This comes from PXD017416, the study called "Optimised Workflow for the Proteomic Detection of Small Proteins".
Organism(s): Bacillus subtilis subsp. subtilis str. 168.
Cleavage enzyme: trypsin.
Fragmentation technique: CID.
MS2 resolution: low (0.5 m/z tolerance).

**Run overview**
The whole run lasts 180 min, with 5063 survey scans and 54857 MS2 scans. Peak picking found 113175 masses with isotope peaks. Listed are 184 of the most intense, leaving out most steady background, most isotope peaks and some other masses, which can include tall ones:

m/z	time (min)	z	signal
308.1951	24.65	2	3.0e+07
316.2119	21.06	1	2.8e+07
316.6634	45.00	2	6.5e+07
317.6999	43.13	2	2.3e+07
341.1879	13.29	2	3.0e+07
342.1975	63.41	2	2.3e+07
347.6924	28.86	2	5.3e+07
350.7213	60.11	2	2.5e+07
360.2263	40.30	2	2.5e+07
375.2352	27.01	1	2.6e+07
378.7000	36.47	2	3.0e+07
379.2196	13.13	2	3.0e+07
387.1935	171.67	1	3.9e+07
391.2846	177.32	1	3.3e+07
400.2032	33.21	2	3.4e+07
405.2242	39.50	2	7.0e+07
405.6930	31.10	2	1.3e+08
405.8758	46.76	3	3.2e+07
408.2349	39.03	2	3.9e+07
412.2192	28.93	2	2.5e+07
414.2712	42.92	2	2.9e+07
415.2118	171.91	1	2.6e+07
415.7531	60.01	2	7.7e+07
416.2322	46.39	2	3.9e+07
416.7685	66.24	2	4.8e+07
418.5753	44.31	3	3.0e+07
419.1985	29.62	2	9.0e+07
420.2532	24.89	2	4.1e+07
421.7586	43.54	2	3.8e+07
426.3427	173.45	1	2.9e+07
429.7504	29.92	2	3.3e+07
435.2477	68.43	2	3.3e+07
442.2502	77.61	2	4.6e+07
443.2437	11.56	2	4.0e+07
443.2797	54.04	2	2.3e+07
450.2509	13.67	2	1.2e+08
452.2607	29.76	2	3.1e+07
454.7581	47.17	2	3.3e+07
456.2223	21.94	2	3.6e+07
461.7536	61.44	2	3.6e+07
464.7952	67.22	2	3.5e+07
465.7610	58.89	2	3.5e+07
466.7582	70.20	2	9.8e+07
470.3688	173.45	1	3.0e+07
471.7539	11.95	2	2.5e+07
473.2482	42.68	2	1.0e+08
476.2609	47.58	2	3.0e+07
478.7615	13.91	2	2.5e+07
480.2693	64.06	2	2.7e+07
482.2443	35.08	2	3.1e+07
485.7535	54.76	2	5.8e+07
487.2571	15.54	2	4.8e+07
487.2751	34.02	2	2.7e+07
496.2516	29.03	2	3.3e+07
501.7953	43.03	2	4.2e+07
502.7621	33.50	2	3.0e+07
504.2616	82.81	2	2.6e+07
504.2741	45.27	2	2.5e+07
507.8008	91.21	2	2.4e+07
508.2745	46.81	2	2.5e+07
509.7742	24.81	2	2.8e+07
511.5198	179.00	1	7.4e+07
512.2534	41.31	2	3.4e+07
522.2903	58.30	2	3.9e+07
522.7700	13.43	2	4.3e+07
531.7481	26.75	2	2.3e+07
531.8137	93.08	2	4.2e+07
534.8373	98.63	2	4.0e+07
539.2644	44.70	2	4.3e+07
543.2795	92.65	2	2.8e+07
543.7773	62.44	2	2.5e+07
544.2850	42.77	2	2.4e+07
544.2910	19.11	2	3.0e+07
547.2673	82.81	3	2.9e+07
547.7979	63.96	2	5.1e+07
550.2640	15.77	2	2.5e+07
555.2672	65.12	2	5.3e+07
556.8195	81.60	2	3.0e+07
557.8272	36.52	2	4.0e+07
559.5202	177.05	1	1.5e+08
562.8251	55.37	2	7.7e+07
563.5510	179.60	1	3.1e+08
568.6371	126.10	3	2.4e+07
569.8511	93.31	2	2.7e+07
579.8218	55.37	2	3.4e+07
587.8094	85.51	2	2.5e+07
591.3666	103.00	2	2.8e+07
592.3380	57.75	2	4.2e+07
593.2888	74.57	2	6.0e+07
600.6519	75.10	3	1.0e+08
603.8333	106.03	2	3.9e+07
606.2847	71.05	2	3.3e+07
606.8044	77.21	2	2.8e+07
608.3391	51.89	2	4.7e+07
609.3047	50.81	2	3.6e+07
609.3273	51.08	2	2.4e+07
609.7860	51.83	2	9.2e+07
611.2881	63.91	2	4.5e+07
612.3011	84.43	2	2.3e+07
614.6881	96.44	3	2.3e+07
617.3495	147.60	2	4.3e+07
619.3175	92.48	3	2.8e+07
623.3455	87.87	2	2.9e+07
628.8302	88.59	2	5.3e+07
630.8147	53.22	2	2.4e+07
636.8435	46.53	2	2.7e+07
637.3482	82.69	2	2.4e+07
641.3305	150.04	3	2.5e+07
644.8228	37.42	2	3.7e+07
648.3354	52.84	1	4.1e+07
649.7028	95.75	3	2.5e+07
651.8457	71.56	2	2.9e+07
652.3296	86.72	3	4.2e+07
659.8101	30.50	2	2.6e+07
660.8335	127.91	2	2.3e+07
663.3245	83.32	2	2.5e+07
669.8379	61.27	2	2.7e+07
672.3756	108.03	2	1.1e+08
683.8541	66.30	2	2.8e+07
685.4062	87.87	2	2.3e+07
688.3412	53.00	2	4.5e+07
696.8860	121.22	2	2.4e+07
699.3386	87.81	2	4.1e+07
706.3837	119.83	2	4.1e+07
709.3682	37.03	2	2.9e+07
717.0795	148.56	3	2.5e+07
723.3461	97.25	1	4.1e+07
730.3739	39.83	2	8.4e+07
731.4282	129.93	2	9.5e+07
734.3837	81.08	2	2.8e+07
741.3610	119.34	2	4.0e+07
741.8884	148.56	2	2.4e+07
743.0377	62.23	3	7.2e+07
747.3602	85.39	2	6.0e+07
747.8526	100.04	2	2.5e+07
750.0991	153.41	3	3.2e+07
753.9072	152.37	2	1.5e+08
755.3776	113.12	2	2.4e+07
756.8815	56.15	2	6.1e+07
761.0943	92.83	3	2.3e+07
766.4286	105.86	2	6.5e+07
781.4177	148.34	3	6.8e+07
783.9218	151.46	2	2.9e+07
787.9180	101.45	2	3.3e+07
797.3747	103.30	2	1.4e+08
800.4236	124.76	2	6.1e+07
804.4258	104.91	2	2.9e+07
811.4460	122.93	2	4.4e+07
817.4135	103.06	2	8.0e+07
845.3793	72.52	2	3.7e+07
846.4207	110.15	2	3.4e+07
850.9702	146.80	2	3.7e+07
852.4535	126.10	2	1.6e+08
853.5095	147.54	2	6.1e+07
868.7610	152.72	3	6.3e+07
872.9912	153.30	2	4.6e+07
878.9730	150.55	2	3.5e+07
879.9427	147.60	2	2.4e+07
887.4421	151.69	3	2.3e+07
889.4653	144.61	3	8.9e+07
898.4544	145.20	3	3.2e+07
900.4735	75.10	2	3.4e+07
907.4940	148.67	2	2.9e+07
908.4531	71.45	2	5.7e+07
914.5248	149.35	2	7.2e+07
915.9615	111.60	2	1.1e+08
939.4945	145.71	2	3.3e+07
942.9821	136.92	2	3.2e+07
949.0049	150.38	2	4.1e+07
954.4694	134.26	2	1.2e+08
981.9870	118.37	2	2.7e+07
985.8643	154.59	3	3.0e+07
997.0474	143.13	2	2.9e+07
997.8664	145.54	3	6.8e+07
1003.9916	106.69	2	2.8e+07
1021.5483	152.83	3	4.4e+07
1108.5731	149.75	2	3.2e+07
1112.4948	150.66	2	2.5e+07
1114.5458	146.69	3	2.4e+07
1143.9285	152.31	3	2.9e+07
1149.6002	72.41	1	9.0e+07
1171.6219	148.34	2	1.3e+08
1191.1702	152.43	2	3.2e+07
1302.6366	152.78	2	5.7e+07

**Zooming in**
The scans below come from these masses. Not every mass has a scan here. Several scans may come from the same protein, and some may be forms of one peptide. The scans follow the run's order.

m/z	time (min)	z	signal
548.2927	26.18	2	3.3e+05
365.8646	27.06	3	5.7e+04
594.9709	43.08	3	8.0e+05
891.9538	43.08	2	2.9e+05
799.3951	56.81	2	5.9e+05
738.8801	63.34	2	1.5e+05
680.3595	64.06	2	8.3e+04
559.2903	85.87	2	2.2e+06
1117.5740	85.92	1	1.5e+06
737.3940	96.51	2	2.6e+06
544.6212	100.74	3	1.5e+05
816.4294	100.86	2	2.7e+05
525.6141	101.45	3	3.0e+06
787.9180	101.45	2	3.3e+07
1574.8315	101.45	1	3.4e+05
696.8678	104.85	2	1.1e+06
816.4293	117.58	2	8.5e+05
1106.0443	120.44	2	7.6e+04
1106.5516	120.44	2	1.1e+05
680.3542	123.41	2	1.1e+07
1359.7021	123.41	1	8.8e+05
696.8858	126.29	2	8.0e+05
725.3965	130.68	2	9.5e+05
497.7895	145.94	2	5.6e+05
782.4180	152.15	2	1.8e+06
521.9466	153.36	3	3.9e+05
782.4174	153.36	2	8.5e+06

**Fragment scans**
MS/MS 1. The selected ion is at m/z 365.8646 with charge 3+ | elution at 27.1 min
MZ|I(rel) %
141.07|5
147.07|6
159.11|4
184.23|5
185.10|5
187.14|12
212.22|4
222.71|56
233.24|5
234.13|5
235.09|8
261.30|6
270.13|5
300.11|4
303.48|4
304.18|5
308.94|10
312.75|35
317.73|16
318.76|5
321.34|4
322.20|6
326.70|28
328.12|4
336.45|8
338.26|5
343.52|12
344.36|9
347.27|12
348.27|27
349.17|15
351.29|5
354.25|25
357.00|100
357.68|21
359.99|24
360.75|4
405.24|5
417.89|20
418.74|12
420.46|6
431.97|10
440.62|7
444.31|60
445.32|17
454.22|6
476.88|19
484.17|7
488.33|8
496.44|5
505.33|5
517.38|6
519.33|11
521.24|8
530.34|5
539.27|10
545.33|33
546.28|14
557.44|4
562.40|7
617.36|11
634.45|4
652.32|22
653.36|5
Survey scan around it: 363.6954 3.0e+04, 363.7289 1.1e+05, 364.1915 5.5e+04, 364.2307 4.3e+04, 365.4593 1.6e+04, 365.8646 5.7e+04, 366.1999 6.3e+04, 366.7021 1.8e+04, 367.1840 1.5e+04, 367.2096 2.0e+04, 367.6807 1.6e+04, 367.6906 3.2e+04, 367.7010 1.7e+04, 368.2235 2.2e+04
Putative peptide: SQHADLPLSK
ID confidence: 99%
What each peak is:
y1: 147.07
y4²⁺: 222.71
y2: 234.13
b6-H2O²⁺: 317.73
b6²⁺: 326.70
y3: 347.27
prec-H2O³⁺: 359.99
b8²⁺ or y8-H2O²⁺: 431.97
y4: 444.31
y4 iso1: 445.32
b5: 539.27
y5: 557.44
b6: 652.32
b6 iso1: 653.36

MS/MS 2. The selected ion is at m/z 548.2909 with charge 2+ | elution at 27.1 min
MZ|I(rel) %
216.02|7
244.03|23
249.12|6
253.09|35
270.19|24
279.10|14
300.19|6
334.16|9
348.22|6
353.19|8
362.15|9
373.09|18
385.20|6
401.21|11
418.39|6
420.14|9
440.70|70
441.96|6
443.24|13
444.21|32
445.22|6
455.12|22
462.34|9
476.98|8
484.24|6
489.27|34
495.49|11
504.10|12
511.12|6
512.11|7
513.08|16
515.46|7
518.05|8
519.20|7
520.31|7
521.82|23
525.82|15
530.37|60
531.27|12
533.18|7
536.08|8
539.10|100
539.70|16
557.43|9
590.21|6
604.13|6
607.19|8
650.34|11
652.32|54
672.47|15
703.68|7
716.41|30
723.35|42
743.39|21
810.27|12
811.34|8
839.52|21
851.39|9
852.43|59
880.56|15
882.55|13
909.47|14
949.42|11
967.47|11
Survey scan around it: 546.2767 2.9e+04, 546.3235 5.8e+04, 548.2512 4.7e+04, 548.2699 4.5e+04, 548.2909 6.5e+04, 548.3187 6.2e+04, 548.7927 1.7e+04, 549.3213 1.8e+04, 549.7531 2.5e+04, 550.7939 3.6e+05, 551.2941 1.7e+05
The same neutral mass as scan 1, in a different charge state and at about the same time. Recurring here: that scan's b6, y4 and y5.
Putative peptide: SQHADLPLSK
ID confidence: 95%
What each peak is:
b2: 216.02
b5²⁺ or y5-H2O²⁺: 270.19
y5²⁺: 279.10
b3: 353.19
y8²⁺: 440.70
y4: 444.21
y4 iso1: 445.22
y5: 557.43
b6: 652.32
y6: 672.47
y7: 743.39
y8: 880.56
b9: 949.42

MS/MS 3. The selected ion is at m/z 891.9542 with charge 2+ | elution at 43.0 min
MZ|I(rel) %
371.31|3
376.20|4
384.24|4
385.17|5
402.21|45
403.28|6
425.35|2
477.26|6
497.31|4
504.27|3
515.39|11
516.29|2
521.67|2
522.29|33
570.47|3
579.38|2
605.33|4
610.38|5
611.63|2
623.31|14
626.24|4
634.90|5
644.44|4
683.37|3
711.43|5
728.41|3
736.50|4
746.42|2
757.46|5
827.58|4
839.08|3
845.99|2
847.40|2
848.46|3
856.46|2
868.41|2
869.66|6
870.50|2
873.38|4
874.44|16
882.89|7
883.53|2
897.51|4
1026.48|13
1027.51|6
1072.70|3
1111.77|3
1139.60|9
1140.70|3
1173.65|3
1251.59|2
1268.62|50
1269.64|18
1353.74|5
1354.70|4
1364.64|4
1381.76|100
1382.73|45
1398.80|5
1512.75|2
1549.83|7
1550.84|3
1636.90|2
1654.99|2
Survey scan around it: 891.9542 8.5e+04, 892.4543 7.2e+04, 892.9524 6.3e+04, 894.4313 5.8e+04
Putative peptide: [Carbamidomethyl]-GRNPQTGEEIEIPASK
ID confidence: 65%
What each peak is:
y4-H2O: 384.24
b3: 385.17
y4: 402.21
y4 iso1: 403.28
y5-H2O: 497.31
y5: 515.39
y5 iso1: 516.29
b5: 610.38
y6: 644.44
a6: 683.37
b6: 711.43
y7: 757.46
b8: 897.51
b9: 1026.48
b9 iso1: 1027.51
y10: 1072.70
b10: 1139.60
b10 iso1: 1140.70
y11: 1173.65
b11-NH3: 1251.59
b11: 1268.62
b11 iso1: 1269.64
a12: 1353.74
b12-NH3: 1364.64
b12: 1381.76
b12 iso1: 1382.73
y13: 1398.80
y14: 1512.75
b14: 1549.83
b14 iso1: 1550.84
b15: 1636.90

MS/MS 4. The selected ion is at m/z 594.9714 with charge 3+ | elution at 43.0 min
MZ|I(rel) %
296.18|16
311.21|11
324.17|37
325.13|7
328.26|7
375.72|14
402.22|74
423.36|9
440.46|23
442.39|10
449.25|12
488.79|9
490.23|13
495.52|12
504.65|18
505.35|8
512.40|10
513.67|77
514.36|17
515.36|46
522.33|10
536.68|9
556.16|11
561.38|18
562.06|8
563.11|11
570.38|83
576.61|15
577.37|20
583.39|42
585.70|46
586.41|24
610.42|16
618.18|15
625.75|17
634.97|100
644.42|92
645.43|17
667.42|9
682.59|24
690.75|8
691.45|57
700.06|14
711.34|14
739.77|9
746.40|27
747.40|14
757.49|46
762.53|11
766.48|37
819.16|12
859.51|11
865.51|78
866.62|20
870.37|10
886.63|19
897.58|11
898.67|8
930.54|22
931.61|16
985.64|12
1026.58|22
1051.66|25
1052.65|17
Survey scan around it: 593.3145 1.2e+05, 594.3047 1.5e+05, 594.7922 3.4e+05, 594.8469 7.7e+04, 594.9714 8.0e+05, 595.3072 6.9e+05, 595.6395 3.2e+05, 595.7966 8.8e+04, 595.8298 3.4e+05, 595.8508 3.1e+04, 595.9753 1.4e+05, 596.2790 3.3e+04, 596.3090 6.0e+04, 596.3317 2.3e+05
Putative peptide: [Carbamidomethyl]-GRNPQTGEEIEIPASK
ID confidence: 40%
Alternative assignments: GRNPQTGE[Carbamidomethyl]EIEIPASK, 5%
These differ only in where the modification sits.
What each peak is for the first candidate:
y4: 402.22
b8²⁺: 449.25
b9²⁺: 513.67
y5: 515.36
b10²⁺: 570.38
b5: 610.42
b11²⁺: 634.97
y6: 644.42
y6 iso1: 645.43
b12²⁺: 691.45
y13²⁺: 700.06
b6: 711.34
y7: 757.49
b14-H2O²⁺: 766.48
b15²⁺: 819.16
y8: 886.63
b9: 1026.58

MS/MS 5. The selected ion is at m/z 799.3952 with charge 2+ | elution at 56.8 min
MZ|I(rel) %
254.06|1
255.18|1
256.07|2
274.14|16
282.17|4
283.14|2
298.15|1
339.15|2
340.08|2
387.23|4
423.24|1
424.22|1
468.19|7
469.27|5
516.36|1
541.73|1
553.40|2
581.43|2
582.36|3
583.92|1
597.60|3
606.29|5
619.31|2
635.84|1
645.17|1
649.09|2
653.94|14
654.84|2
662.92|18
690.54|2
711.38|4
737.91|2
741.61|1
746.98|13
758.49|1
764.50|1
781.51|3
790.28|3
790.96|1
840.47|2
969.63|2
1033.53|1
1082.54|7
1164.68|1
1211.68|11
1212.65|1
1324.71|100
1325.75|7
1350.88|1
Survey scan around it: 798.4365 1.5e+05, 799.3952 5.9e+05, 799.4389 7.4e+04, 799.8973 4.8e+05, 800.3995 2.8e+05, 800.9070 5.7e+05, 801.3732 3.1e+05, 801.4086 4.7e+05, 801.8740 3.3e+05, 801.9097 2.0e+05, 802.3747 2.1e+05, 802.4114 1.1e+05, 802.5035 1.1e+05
Putative peptide: GRNPQTGEEIEIPAS
ID confidence: 99%
What each peak is:
y3: 274.14
y4: 387.23
b11²⁺: 606.29
b12-H2O²⁺: 653.94
b12²⁺: 662.92
b7: 711.38
b14-H2O²⁺: 737.91
b14²⁺: 746.98
b8: 840.47
b9: 969.63
b10: 1082.54
b11: 1211.68
b11 iso1: 1212.65
b12: 1324.71
b12 iso1: 1325.75

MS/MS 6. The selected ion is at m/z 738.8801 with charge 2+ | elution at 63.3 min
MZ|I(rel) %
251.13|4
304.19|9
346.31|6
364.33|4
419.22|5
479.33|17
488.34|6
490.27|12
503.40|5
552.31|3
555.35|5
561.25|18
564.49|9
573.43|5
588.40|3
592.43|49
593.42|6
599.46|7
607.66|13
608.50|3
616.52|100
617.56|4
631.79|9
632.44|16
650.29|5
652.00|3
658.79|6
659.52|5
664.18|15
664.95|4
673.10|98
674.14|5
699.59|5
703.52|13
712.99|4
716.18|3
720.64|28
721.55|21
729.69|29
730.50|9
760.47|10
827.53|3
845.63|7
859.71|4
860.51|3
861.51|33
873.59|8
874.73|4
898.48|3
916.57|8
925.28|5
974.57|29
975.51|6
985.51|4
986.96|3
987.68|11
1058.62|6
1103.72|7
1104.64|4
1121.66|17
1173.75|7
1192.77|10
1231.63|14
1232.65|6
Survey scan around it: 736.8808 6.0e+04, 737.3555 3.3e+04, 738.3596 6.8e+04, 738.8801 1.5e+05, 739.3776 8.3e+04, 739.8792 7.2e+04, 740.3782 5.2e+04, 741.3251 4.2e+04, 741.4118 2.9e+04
Putative peptide: VGQAFLTQAAADER
ID confidence: 90%
What each peak is:
y2: 304.19
y3: 419.22
y4: 490.27
b5: 503.40
y5: 561.25
a6: 588.40
b6-NH3: 599.46
b6: 616.52
b6 iso1: 617.56
y6: 632.44
b7-H2O: 699.59
y7: 760.47
b8-H2O: 827.53
b8: 845.63
y8: 861.51
b9-H2O: 898.48
b9: 916.57
y9: 974.57
y9 iso1: 975.51
b10: 987.68
b11: 1058.62
y10-H2O: 1103.72
y10: 1121.66
b12: 1173.75
y11: 1192.77

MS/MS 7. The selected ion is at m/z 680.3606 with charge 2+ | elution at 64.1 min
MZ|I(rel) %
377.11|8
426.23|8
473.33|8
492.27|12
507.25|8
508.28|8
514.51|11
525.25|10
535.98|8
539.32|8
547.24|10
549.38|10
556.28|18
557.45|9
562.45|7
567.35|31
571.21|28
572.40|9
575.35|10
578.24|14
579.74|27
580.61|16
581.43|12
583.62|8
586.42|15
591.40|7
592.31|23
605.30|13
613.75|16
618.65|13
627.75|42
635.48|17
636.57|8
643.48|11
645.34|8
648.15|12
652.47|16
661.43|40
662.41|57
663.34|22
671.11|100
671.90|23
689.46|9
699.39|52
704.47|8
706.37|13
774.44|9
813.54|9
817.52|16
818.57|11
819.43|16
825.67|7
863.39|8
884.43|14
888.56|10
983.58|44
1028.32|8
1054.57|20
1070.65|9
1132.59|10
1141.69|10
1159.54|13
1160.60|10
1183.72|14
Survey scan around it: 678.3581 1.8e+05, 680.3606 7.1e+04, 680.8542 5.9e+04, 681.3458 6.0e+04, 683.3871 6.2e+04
Putative peptide: NKTELINAVAEAS
ID confidence: 99%
What each peak is:
y4: 377.11
b4: 473.33
y6: 547.24
b5: 586.42
b12²⁺: 627.75
y7: 661.43
prec-H2O²⁺: 671.11
b6: 699.39
y8: 774.44
b7: 813.54
b8: 884.43
b9: 983.58
b10: 1054.57
b11: 1183.72

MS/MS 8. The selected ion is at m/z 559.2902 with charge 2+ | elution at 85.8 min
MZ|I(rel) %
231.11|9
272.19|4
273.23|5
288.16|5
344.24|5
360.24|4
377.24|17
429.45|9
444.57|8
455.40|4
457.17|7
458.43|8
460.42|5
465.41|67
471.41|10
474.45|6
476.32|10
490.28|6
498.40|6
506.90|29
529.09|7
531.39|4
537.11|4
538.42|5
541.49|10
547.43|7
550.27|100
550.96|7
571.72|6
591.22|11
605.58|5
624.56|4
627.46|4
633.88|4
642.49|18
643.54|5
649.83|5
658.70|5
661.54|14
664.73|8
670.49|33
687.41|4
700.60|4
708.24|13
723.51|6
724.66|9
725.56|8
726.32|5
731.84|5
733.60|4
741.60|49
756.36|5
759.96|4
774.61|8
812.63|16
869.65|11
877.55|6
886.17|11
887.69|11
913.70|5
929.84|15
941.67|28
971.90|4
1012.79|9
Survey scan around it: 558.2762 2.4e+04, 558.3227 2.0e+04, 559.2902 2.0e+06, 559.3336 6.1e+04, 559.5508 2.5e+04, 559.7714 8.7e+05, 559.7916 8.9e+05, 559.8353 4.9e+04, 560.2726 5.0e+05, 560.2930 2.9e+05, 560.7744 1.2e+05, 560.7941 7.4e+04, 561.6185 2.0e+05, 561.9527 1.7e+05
Compared with scan 7, this peptide measures about 242.14 Da lighter. Shared peaks include that scan's y4, y6, y7 and y8. Shifted by that mass: scan 7's b8 to 642.49 (b6 here), b9 to 741.60 (b7 here), b10 to 812.63 (b8 here), b11 to 941.67 (b9 here).
Putative peptide: TELINAVAEAS
ID confidence: 99%
What each peak is:
y4: 377.24
a4: 429.45
y5-H2O: 458.43
y5: 476.32
y6: 547.43
prec-H2O²⁺: 550.27
b6-H2O: 624.56
b6: 642.49
y7: 661.54
b7-H2O: 723.51
b7: 741.60
y8: 774.61
b8: 812.63
y9-H2O: 869.65
y9: 887.69
a9: 913.70
b9: 941.67
b10: 1012.79

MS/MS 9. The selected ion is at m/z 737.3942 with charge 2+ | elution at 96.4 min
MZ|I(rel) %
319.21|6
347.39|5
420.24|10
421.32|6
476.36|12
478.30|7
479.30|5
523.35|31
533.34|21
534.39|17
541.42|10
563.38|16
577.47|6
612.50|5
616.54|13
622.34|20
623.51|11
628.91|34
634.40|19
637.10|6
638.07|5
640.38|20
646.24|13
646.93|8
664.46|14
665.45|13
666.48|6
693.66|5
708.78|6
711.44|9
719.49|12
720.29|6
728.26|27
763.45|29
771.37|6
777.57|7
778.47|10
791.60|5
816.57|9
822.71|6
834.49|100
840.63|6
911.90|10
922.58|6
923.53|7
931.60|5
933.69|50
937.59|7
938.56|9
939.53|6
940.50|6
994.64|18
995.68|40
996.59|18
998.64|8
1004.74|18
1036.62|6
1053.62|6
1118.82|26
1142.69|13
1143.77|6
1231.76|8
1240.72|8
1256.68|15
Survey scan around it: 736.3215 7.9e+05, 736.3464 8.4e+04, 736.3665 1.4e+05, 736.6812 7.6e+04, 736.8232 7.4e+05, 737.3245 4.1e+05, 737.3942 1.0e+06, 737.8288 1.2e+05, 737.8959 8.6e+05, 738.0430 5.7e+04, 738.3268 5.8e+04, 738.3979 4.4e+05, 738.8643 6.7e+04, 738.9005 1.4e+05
Putative peptide: ELINAVAEASELSK
ID confidence: 99%
What each peak is:
y3: 347.39
y4: 476.36
b5-H2O: 523.35
b5: 541.42
y5: 563.38
a6: 612.50
y12²⁺: 616.54
b6-H2O: 622.34
y6: 634.40
b6: 640.38
b7: 711.44
prec-H2O²⁺: 728.26
y7: 763.45
y8-H2O: 816.57
y8: 834.49
b8: 840.63
y9: 933.69
b10: 998.64
y10: 1004.74
y12: 1231.76
b12: 1240.72

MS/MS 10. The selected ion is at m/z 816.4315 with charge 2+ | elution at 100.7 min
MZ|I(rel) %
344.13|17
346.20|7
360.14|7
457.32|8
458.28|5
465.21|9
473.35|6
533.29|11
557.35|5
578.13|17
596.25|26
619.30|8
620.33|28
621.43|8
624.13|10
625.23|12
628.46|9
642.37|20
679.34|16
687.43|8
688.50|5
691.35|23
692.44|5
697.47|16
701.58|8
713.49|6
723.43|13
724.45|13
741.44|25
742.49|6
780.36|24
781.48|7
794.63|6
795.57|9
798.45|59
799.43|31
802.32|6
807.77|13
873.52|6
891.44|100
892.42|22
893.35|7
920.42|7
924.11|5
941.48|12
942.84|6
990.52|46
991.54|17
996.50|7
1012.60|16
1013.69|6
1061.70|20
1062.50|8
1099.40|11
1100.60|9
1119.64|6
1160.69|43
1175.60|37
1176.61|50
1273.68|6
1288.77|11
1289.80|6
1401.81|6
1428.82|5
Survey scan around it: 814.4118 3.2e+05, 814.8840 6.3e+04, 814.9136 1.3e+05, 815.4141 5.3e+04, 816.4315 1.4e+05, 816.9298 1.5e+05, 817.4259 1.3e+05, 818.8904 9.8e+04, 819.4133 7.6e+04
Compared with scan 8, the neutral mass is about 514.28 Da heavier. Shared peaks include that scan's b6, b7, b9 and b10. Moved by the same mass: that scan's y4 to 891.44 (y8 here), y5 to 990.52 (y9 here), y6 to 1061.70 (y10 here), y7 to 1175.60 (y11 here), y8 to 1288.77 (y12 here).
Putative peptide: TELINAVAEASE[Carbamidomethyl]LSK
ID confidence: 60%
Alternative assignments: TELINAVAEASELSK[Carbamidomethyl], 15%
These differ only in where the modification sits.
What each peak is for the first candidate:
b3: 344.13
b4: 457.32
y4: 533.29
y5: 620.33
y5 iso1: 621.43
b6-NH3: 625.23
b6: 642.37
y6: 691.35
y6 iso1: 692.44
y13²⁺: 701.58
a7: 713.49
b7-H2O: 723.43
b7-NH3: 724.45
b7: 741.44
b7 iso1: 742.49
y7-H2O: 802.32
prec-H2O²⁺: 807.77
y8-H2O: 873.52
y8: 891.44
y8 iso1: 892.42
b9: 941.48
y9: 990.52
y9 iso1: 991.54
b10: 1012.60
b10 iso1: 1013.69
y10: 1061.70
y10 iso1: 1062.50
y11: 1175.60
y12: 1288.77
y12 iso1: 1289.80
y13: 1401.81

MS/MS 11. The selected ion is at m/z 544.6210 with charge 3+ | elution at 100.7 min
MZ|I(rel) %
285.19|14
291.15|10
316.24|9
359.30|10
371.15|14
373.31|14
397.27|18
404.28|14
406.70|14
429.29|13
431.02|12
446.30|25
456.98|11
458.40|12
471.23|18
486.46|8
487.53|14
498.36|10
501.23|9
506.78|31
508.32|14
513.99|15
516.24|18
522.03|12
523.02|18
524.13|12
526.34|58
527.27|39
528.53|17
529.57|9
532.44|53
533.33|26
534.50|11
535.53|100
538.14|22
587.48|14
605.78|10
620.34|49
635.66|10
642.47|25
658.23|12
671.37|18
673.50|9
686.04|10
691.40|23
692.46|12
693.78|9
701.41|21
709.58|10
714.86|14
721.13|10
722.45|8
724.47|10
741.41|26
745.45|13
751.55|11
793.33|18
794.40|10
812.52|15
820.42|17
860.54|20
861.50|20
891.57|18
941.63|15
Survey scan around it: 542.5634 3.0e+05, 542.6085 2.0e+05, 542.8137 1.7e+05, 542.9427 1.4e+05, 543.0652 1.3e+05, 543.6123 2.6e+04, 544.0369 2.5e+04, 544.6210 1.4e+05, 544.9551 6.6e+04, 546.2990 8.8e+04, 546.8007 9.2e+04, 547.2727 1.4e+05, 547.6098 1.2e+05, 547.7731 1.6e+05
Putative peptide: no reliable match

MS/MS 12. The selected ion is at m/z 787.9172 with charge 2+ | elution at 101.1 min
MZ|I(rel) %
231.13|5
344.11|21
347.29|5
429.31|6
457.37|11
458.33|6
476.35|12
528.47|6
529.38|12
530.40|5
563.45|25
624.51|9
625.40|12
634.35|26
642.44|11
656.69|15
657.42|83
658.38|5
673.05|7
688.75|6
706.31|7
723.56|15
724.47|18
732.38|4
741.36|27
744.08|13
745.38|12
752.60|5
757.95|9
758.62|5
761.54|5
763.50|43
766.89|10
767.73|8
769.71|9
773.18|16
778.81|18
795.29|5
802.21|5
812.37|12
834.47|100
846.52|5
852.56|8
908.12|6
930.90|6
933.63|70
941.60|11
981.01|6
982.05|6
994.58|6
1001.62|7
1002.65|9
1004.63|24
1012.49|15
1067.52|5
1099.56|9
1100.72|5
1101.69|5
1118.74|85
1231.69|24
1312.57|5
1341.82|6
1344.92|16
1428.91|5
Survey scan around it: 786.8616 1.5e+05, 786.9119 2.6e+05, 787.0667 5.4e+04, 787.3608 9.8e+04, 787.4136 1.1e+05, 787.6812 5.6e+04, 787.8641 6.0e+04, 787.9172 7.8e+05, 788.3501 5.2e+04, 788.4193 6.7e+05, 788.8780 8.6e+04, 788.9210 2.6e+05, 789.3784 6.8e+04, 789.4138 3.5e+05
Relative to scan 9, the neutral mass is about 101.05 Da heavier. The peaks in common include scan 9's y4, y5, y6, y7, y8, y9, y10 and y12. Shifted by that mass: scan 9's b5 to 642.44 (b6 here), b6 to 741.36 (b7 here), b7 to 812.37 (b8 here), b8 to 941.60 (b9 here), b10 to 1099.56 (b11 here).
Putative peptide: TELINAVAEASELSK
ID confidence: 99%
What each peak is:
b2: 231.13
b3: 344.11
y3: 347.29
a4: 429.31
b4: 457.37
y4: 476.35
y5: 563.45
b6-H2O: 624.51
b6-NH3: 625.40
y6: 634.35
b6: 642.44
y13²⁺: 673.05
b7-H2O: 723.56
b7-NH3: 724.47
b7: 741.36
y7-H2O: 745.38
y7: 763.50
prec-H2O²⁺: 778.81
b8: 812.37
y8: 834.47
y9: 933.63
b9: 941.60
b10-H2O: 994.58
y10: 1004.63
b10: 1012.49
b11: 1099.56
y11-NH3: 1101.69
y11: 1118.74
y12: 1231.69
b13: 1341.82
y13: 1344.92
b14: 1428.91

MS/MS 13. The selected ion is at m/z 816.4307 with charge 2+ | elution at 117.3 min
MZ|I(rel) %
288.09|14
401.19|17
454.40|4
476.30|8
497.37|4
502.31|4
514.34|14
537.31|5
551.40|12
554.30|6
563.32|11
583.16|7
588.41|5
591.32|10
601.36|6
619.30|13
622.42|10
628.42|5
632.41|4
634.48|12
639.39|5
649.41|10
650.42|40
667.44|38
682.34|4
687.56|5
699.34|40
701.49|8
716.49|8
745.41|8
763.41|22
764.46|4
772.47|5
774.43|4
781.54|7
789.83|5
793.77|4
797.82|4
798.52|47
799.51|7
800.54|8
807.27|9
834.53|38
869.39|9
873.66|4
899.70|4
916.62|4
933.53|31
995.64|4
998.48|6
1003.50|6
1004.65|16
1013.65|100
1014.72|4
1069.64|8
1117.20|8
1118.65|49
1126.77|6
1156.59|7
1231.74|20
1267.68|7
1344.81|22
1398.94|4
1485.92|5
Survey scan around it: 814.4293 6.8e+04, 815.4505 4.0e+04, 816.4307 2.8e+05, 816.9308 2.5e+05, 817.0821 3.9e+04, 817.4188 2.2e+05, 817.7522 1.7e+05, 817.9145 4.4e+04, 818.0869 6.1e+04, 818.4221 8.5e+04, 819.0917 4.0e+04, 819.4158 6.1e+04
Against scan 12, the neutral mass is about 57.03 Da heavier. The peaks in common include scan 12's y6, y7, y8, y9, y10, y11, y12 and y13. Moved by the same mass: that scan's b2 to 288.09, b3 to 401.19, b4 to 514.34, b6 to 699.34, b7 to 798.52.
Putative peptide: [Carbamidomethyl]-TELINAVAEASELSK
ID confidence: 70%
What each peak is:
b2: 288.09
b3: 401.19
y4: 476.30
b4: 514.34
y5: 563.32
b5: 628.42
y6: 634.48
b6-NH3: 682.34
b6: 699.34
y7-H2O: 745.41
y7: 763.41
y7 iso1: 764.46
b7-NH3: 781.54
b7: 798.52
b7 iso1: 799.51
prec-H2O²⁺: 807.27
y8: 834.53
b8: 869.39
y9: 933.53
b9: 998.48
y10: 1004.65
b10: 1069.64
y11: 1118.65
b11: 1156.59
y12: 1231.74
b12-H2O: 1267.68
y13: 1344.81
b14: 1485.92

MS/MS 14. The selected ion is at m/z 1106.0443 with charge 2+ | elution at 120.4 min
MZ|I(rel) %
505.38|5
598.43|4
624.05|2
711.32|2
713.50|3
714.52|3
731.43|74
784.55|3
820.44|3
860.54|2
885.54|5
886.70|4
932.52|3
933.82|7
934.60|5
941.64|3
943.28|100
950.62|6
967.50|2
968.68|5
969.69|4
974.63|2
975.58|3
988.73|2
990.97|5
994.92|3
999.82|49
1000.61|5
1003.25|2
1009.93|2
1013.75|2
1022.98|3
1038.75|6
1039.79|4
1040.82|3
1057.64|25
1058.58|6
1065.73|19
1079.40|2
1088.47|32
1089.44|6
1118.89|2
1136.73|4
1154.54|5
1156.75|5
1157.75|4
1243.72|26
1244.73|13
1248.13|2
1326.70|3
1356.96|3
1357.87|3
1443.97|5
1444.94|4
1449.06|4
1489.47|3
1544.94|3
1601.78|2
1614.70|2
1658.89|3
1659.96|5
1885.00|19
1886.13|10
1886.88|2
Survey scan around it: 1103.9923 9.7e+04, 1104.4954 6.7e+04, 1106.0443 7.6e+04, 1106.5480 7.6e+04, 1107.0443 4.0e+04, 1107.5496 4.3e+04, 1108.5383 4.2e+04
Putative peptide: NVLPEGGTSISVGDTADFLYR
ID confidence: 90%
What each peak is:
y4: 598.43
y5: 713.50
y6: 784.55
y7: 885.54
y18²⁺: 943.28
b10-H2O: 950.62
b10: 968.68
b10 iso1: 969.69
y19²⁺: 999.82
y8: 1000.61
b11-NH3: 1038.75
b11-NH3 iso1: 1039.79
y9: 1057.64
y9 iso1: 1058.58
b12-H2O: 1136.73
y10: 1156.75
y10 iso1: 1157.75
y11: 1243.72
y11 iso1: 1244.73
b14: 1326.70
y13: 1443.97
y13 iso1: 1444.94
y14: 1544.94
y16: 1658.89
y18: 1885.00
y18 iso1: 1886.13

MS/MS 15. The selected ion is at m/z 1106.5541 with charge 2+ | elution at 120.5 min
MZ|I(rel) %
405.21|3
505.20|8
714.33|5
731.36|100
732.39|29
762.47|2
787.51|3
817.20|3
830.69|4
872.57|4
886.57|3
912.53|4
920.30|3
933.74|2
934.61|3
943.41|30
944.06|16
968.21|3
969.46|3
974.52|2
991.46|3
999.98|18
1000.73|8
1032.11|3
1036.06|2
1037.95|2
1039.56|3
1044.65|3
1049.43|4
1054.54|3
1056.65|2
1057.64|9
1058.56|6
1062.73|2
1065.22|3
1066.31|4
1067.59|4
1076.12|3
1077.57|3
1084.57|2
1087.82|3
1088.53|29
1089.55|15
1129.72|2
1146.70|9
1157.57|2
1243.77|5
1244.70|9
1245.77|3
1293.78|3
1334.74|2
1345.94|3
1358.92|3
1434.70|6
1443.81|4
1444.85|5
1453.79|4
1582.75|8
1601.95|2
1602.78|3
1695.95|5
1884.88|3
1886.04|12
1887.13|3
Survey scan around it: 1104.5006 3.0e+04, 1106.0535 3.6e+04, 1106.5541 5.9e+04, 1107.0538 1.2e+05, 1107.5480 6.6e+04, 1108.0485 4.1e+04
Putative peptide: NVLPEGGTSISVGDTADFLYR at M+1
ID confidence: 70%
What each peak is:
y18²⁺: 943.41
y19²⁺: 999.98
y8: 1000.73
y9-H2O: 1039.56
y9: 1057.64
y9 iso1: 1058.56
y11: 1243.77
y13: 1443.81
y15: 1601.95
y15 iso1: 1602.78
y18: 1884.88

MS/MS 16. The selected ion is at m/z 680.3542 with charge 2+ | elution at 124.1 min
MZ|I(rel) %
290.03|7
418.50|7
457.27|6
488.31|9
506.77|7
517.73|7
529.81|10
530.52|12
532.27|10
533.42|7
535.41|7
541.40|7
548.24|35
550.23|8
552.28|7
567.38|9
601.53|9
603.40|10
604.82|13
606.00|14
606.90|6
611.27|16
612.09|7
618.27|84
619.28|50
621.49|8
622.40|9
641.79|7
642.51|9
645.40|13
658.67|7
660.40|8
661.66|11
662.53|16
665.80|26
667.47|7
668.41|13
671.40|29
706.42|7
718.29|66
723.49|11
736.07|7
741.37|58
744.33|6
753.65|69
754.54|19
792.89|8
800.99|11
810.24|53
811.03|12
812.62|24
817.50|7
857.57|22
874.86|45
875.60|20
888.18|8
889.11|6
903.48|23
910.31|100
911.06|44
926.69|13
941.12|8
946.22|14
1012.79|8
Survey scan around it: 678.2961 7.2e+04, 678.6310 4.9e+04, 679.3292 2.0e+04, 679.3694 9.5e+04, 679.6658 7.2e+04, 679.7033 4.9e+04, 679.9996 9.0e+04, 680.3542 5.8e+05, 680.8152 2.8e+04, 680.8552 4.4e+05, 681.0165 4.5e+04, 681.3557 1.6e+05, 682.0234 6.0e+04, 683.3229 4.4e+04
Against scan 12, the neutral mass is about 215.13 Da lighter. The peaks in common include that scan's b4 and b7. Moved by the same mass: scan 12's y7 to 548.24 (y5 here), y8 to 619.28 (y6 here), y9 to 718.29 (y7 here), y11 to 903.48 (y9 here).
Putative peptide: TELINAVAEASEL
ID confidence: 99%
What each peak is:
b4: 457.27
y5: 548.24
y6: 619.28
prec-H2O²⁺: 671.40
y7: 718.29
b7-H2O: 723.49
b7: 741.37
y9: 903.48

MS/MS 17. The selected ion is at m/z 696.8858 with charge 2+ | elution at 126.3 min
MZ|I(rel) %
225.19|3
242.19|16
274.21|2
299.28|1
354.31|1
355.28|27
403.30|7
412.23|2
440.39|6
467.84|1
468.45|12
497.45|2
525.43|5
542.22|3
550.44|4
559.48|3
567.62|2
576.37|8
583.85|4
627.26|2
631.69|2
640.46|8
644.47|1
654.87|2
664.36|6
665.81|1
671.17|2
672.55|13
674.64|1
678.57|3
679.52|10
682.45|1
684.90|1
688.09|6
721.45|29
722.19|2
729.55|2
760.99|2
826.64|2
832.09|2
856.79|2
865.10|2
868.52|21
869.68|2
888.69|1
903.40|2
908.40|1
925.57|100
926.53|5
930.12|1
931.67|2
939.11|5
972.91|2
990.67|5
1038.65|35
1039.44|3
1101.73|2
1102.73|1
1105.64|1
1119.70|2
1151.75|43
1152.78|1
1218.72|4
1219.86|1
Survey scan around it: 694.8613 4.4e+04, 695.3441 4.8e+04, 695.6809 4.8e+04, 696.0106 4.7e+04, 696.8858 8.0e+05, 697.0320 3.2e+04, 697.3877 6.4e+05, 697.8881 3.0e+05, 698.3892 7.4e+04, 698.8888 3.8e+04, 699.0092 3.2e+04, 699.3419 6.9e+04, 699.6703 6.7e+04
Putative peptide: IQLIGFGNFEVR
ID confidence: 99%
What each peak is:
b2-NH3: 225.19
b2: 242.19
b3: 355.28
y3: 403.30
a4: 440.39
b4: 468.45
b5: 525.43
y4: 550.44
y10²⁺: 576.37
y11²⁺: 640.46
y5: 664.36
b6: 672.55
prec-H2O²⁺: 688.09
y6: 721.45
b7: 729.55
b8-NH3: 826.64
y7: 868.52
y7 iso1: 869.68
y8: 925.57
y8 iso1: 926.53
b9: 990.67
y9: 1038.65
b10: 1119.70
y10: 1151.75
y10 iso1: 1152.78
b11: 1218.72
b11 iso1: 1219.86

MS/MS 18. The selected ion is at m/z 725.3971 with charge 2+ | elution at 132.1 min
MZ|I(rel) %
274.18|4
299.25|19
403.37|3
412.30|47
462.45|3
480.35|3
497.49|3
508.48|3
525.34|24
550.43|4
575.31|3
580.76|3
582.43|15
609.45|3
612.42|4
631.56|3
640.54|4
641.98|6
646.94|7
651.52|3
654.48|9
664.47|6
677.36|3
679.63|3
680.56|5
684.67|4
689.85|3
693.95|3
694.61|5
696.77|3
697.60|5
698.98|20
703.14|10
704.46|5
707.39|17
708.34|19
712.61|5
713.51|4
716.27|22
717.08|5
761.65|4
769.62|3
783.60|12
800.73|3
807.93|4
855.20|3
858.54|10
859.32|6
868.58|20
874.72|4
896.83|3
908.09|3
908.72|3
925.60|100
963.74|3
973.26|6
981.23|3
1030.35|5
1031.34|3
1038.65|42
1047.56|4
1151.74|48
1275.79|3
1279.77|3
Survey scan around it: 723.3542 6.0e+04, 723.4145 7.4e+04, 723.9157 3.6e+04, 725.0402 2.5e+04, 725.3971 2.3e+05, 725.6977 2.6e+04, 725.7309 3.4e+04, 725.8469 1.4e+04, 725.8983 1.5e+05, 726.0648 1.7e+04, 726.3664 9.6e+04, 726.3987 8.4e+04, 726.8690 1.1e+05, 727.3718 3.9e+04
Against scan 17, the neutral mass is about 57.02 Da heavier. Recurring here: scan 17's y3, y4, y5, y7, y8, y9, y10 and y11²⁺. Moved by the same mass: that scan's b2 to 299.25, b3 to 412.30, b4 to 525.34, b5 to 582.43, b9 to 1047.56.
Putative peptide: [Carbamidomethyl]-IQLIGFGNFEVR
ID confidence: 85%
What each peak is:
y2: 274.18
b2: 299.25
y3: 403.37
b3: 412.30
a4: 497.49
b4-NH3: 508.48
b4: 525.34
y4: 550.43
b5: 582.43
y11²⁺: 640.54
y5: 664.47
y6-NH3: 704.46
b6-NH3: 712.61
prec-H2O²⁺: 716.27
b7-NH3: 769.62
y7: 868.58
y8: 925.60
y9: 1038.65
b9: 1047.56
y10: 1151.74
b11: 1275.79
y11: 1279.77

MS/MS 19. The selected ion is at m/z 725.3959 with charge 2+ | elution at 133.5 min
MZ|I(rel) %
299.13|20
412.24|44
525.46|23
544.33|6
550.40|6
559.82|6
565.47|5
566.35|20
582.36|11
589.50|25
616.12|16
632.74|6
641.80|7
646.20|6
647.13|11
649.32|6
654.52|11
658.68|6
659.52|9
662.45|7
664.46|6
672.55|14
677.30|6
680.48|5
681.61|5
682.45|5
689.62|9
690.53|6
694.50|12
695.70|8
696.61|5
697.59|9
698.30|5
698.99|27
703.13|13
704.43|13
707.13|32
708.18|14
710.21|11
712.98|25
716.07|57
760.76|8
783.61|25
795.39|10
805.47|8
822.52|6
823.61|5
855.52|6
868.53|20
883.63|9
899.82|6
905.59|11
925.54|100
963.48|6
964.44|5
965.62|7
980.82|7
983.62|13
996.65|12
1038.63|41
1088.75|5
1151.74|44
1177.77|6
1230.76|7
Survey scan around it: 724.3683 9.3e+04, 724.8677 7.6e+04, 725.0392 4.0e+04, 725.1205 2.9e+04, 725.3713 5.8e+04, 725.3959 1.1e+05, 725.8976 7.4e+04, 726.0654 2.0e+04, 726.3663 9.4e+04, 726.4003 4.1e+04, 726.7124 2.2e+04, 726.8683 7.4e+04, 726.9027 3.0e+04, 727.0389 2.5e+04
Same precursor as scan 18. The peaks in common include that scan's b4, b5, y4, y5, y7, y8, y9 and y10.
Putative peptide: [Carbamidomethyl]-IQLIGFGNFEVR
ID confidence: 70%
What each peak is:
b2: 299.13
b3: 412.24
b4: 525.46
y4: 550.40
b5-NH3: 565.47
b5: 582.36
y5: 664.46
y6-NH3: 704.43
prec-H2O²⁺: 716.07
y7: 868.53
b8-NH3: 883.63
y8: 925.54
y9: 1038.63
y10: 1151.74

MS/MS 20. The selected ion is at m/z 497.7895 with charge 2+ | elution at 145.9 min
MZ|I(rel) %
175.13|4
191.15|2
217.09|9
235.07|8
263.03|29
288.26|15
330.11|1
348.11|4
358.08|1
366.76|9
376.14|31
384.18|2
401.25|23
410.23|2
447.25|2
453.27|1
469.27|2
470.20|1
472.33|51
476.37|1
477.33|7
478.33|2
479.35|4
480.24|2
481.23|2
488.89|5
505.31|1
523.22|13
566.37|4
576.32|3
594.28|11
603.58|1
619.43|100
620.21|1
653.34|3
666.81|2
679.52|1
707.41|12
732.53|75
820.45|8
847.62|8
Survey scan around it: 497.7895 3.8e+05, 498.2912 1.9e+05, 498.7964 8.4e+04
Putative peptide: FDIFALIR
ID confidence: 99%
What each peak is:
y1: 175.13
a2: 235.07
b2: 263.03
y2: 288.26
a3: 348.11
y6²⁺: 366.76
b3: 376.14
y3: 401.25
y4: 472.33
prec-H2O²⁺: 488.89
b4: 523.22
a5: 566.37
b5-H2O: 576.32
b5: 594.28
y5: 619.43
b6: 707.41
y6: 732.53
b7: 820.45
y7: 847.62

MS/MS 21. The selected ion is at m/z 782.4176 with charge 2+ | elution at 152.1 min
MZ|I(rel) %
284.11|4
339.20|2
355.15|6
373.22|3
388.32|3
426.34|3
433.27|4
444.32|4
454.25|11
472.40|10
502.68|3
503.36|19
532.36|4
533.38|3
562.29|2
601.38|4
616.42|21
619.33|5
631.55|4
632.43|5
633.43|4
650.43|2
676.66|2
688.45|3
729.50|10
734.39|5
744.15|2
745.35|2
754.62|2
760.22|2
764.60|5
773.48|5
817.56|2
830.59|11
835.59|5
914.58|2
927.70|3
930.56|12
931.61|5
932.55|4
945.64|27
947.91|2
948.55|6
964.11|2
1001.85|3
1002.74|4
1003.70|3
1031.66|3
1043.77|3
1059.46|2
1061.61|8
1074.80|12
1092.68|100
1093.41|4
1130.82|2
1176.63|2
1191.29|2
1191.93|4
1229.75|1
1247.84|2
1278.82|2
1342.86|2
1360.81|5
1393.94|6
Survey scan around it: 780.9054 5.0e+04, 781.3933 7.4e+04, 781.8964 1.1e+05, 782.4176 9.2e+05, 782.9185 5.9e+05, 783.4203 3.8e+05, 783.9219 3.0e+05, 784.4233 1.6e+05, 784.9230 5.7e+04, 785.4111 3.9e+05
Putative peptide: unassigned

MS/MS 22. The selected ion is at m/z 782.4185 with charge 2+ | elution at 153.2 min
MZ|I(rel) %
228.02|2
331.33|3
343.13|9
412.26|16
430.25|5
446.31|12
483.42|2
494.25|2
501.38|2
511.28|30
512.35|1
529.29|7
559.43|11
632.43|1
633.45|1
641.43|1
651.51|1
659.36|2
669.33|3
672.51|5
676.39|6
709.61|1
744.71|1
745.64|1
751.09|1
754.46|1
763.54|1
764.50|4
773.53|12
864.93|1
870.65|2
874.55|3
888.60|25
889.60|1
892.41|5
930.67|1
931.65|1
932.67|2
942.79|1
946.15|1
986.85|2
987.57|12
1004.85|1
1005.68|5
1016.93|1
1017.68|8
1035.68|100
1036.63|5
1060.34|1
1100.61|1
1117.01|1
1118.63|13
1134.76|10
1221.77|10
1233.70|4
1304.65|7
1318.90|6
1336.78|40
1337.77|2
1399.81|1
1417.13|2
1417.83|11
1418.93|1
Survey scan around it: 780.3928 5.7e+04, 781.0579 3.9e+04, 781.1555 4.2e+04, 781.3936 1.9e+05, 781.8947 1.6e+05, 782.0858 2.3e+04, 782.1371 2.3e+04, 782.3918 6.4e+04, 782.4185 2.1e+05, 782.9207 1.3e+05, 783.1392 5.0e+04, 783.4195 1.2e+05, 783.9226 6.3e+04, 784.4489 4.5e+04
Putative peptide: [Carbamidomethyl]-AVDSVFDTILDALK
ID confidence: 70%
What each peak is:
y3: 331.33
b3: 343.13
b4-H2O: 412.26
b4: 430.25
y4: 446.31
a5: 501.38
b5-H2O: 511.28
b5-H2O iso1: 512.35
b5: 529.29
y5: 559.43
y6: 672.51
b6: 676.39
y8-H2O: 870.65
b8-H2O: 874.55
y8: 888.60
y8 iso1: 889.60
b8: 892.41
b9-H2O: 987.57
b9: 1005.68
y9-H2O: 1017.68
y9: 1035.68
y9 iso1: 1036.63
b10: 1118.63
y10: 1134.76
y11: 1221.77
b11: 1233.70
b12: 1304.65
y12-H2O: 1318.90
y12: 1336.78
y12 iso1: 1337.77
b13-H2O: 1399.81
b13: 1417.83
b13 iso1: 1418.93

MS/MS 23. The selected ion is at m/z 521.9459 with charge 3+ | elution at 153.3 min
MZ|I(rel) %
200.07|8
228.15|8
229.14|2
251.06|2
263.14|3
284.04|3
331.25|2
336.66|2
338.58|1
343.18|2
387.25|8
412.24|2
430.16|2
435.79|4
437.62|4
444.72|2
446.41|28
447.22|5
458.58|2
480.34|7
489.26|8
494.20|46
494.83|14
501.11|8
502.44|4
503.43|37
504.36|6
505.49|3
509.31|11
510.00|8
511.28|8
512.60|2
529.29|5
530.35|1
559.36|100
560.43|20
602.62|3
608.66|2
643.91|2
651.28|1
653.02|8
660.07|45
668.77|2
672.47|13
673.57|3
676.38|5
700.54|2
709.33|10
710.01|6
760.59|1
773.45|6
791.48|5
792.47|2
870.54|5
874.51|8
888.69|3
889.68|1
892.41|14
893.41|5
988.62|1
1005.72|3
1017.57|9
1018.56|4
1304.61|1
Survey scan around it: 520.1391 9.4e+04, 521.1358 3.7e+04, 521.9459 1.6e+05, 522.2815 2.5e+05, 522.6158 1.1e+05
Putative peptide: [Carbamidomethyl]-AVDSVFDTILDALK
ID confidence: 70%
What each peak is:
a2: 200.07
b2: 228.15
y3: 331.25
b3: 343.18
b4: 430.16
y8-H2O²⁺: 435.79
y4: 446.41
y4 iso1: 447.22
b9-H2O²⁺: 494.20
b9²⁺: 503.43
y9-H2O²⁺: 509.31
b5-H2O: 511.28
b5: 529.29
b5 iso1: 530.35
y5: 559.36
y5 iso1: 560.43
b12²⁺: 653.02
y12-H2O²⁺: 660.07
y6: 672.47
y6 iso1: 673.57
b6: 676.38
b13²⁺: 709.33
y7: 773.45
b7: 791.48
b7 iso1: 792.47
y8-H2O: 870.54
b8: 892.41
b8 iso1: 893.41
y9-H2O: 1017.57
b12: 1304.61

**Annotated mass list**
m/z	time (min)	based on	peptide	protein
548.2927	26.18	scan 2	SQHADLPLSK	yheG
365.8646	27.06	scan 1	SQHADLPLSK	yheG
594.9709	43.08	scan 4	[Carbamidomethyl]-GRNPQTGEEIEIPASK (only a guess)	hbs, if the peptide is right
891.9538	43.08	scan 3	[Carbamidomethyl]-GRNPQTGEEIEIPASK (uncertain)	hbs, if the peptide is right
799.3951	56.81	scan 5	GRNPQTGEEIEIPAS	hbs
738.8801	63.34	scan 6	VGQAFLTQAAADER	yheG
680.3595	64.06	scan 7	NKTELINAVAEAS	hbs
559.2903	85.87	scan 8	TELINAVAEAS	hbs
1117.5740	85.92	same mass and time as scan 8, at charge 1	TELINAVAEAS	hbs
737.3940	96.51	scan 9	ELINAVAEASELSK	hbs
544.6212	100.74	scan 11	not assigned	-
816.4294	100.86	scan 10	TELINAVAEASE[Carbamidomethyl]LSK (uncertain)	hbs, if the peptide is right
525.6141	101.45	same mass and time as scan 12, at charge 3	TELINAVAEASELSK	hbs
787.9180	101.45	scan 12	TELINAVAEASELSK	hbs
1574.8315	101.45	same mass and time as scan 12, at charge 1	TELINAVAEASELSK	hbs
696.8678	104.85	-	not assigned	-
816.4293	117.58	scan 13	[Carbamidomethyl]-TELINAVAEASELSK (uncertain)	hbs, if the peptide is right
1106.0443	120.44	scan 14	NVLPEGGTSISVGDTADFLYR	yheG
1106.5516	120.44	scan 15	NVLPEGGTSISVGDTADFLYR at M+1 (uncertain)	yheG, if the peptide is right
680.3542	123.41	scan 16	TELINAVAEASEL	hbs
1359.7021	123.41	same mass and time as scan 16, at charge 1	TELINAVAEASEL	hbs
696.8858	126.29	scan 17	IQLIGFGNFEVR	hbs
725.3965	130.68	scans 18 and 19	[Carbamidomethyl]-IQLIGFGNFEVR	hbs
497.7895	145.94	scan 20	FDIFALIR	yheG
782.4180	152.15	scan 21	not assigned	-
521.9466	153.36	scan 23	[Carbamidomethyl]-AVDSVFDTILDALK (uncertain)	hbs, if the peptide is right
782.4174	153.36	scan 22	[Carbamidomethyl]-AVDSVFDTILDALK (uncertain)	hbs, if the peptide is right

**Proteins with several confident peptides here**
- Scans 1, 2, 6, 14 and 20: 4 peptides of Uncharacterized protein YheG (yheG, O07548). These scans cover residues 12-43 and 170-190 of its 206 residues. Scan 15 may belong here too.
- Scans 5, 7, 8, 9, 12, 16, 17 and 18: 7 peptides of DNA-binding protein HU 1 (hbs, P08821). These scans cover residues 2-18, 42-53 and 60-74 of its 92 residues. Scans 3, 4, 10, 13, 19, 22 and 23 may belong here too.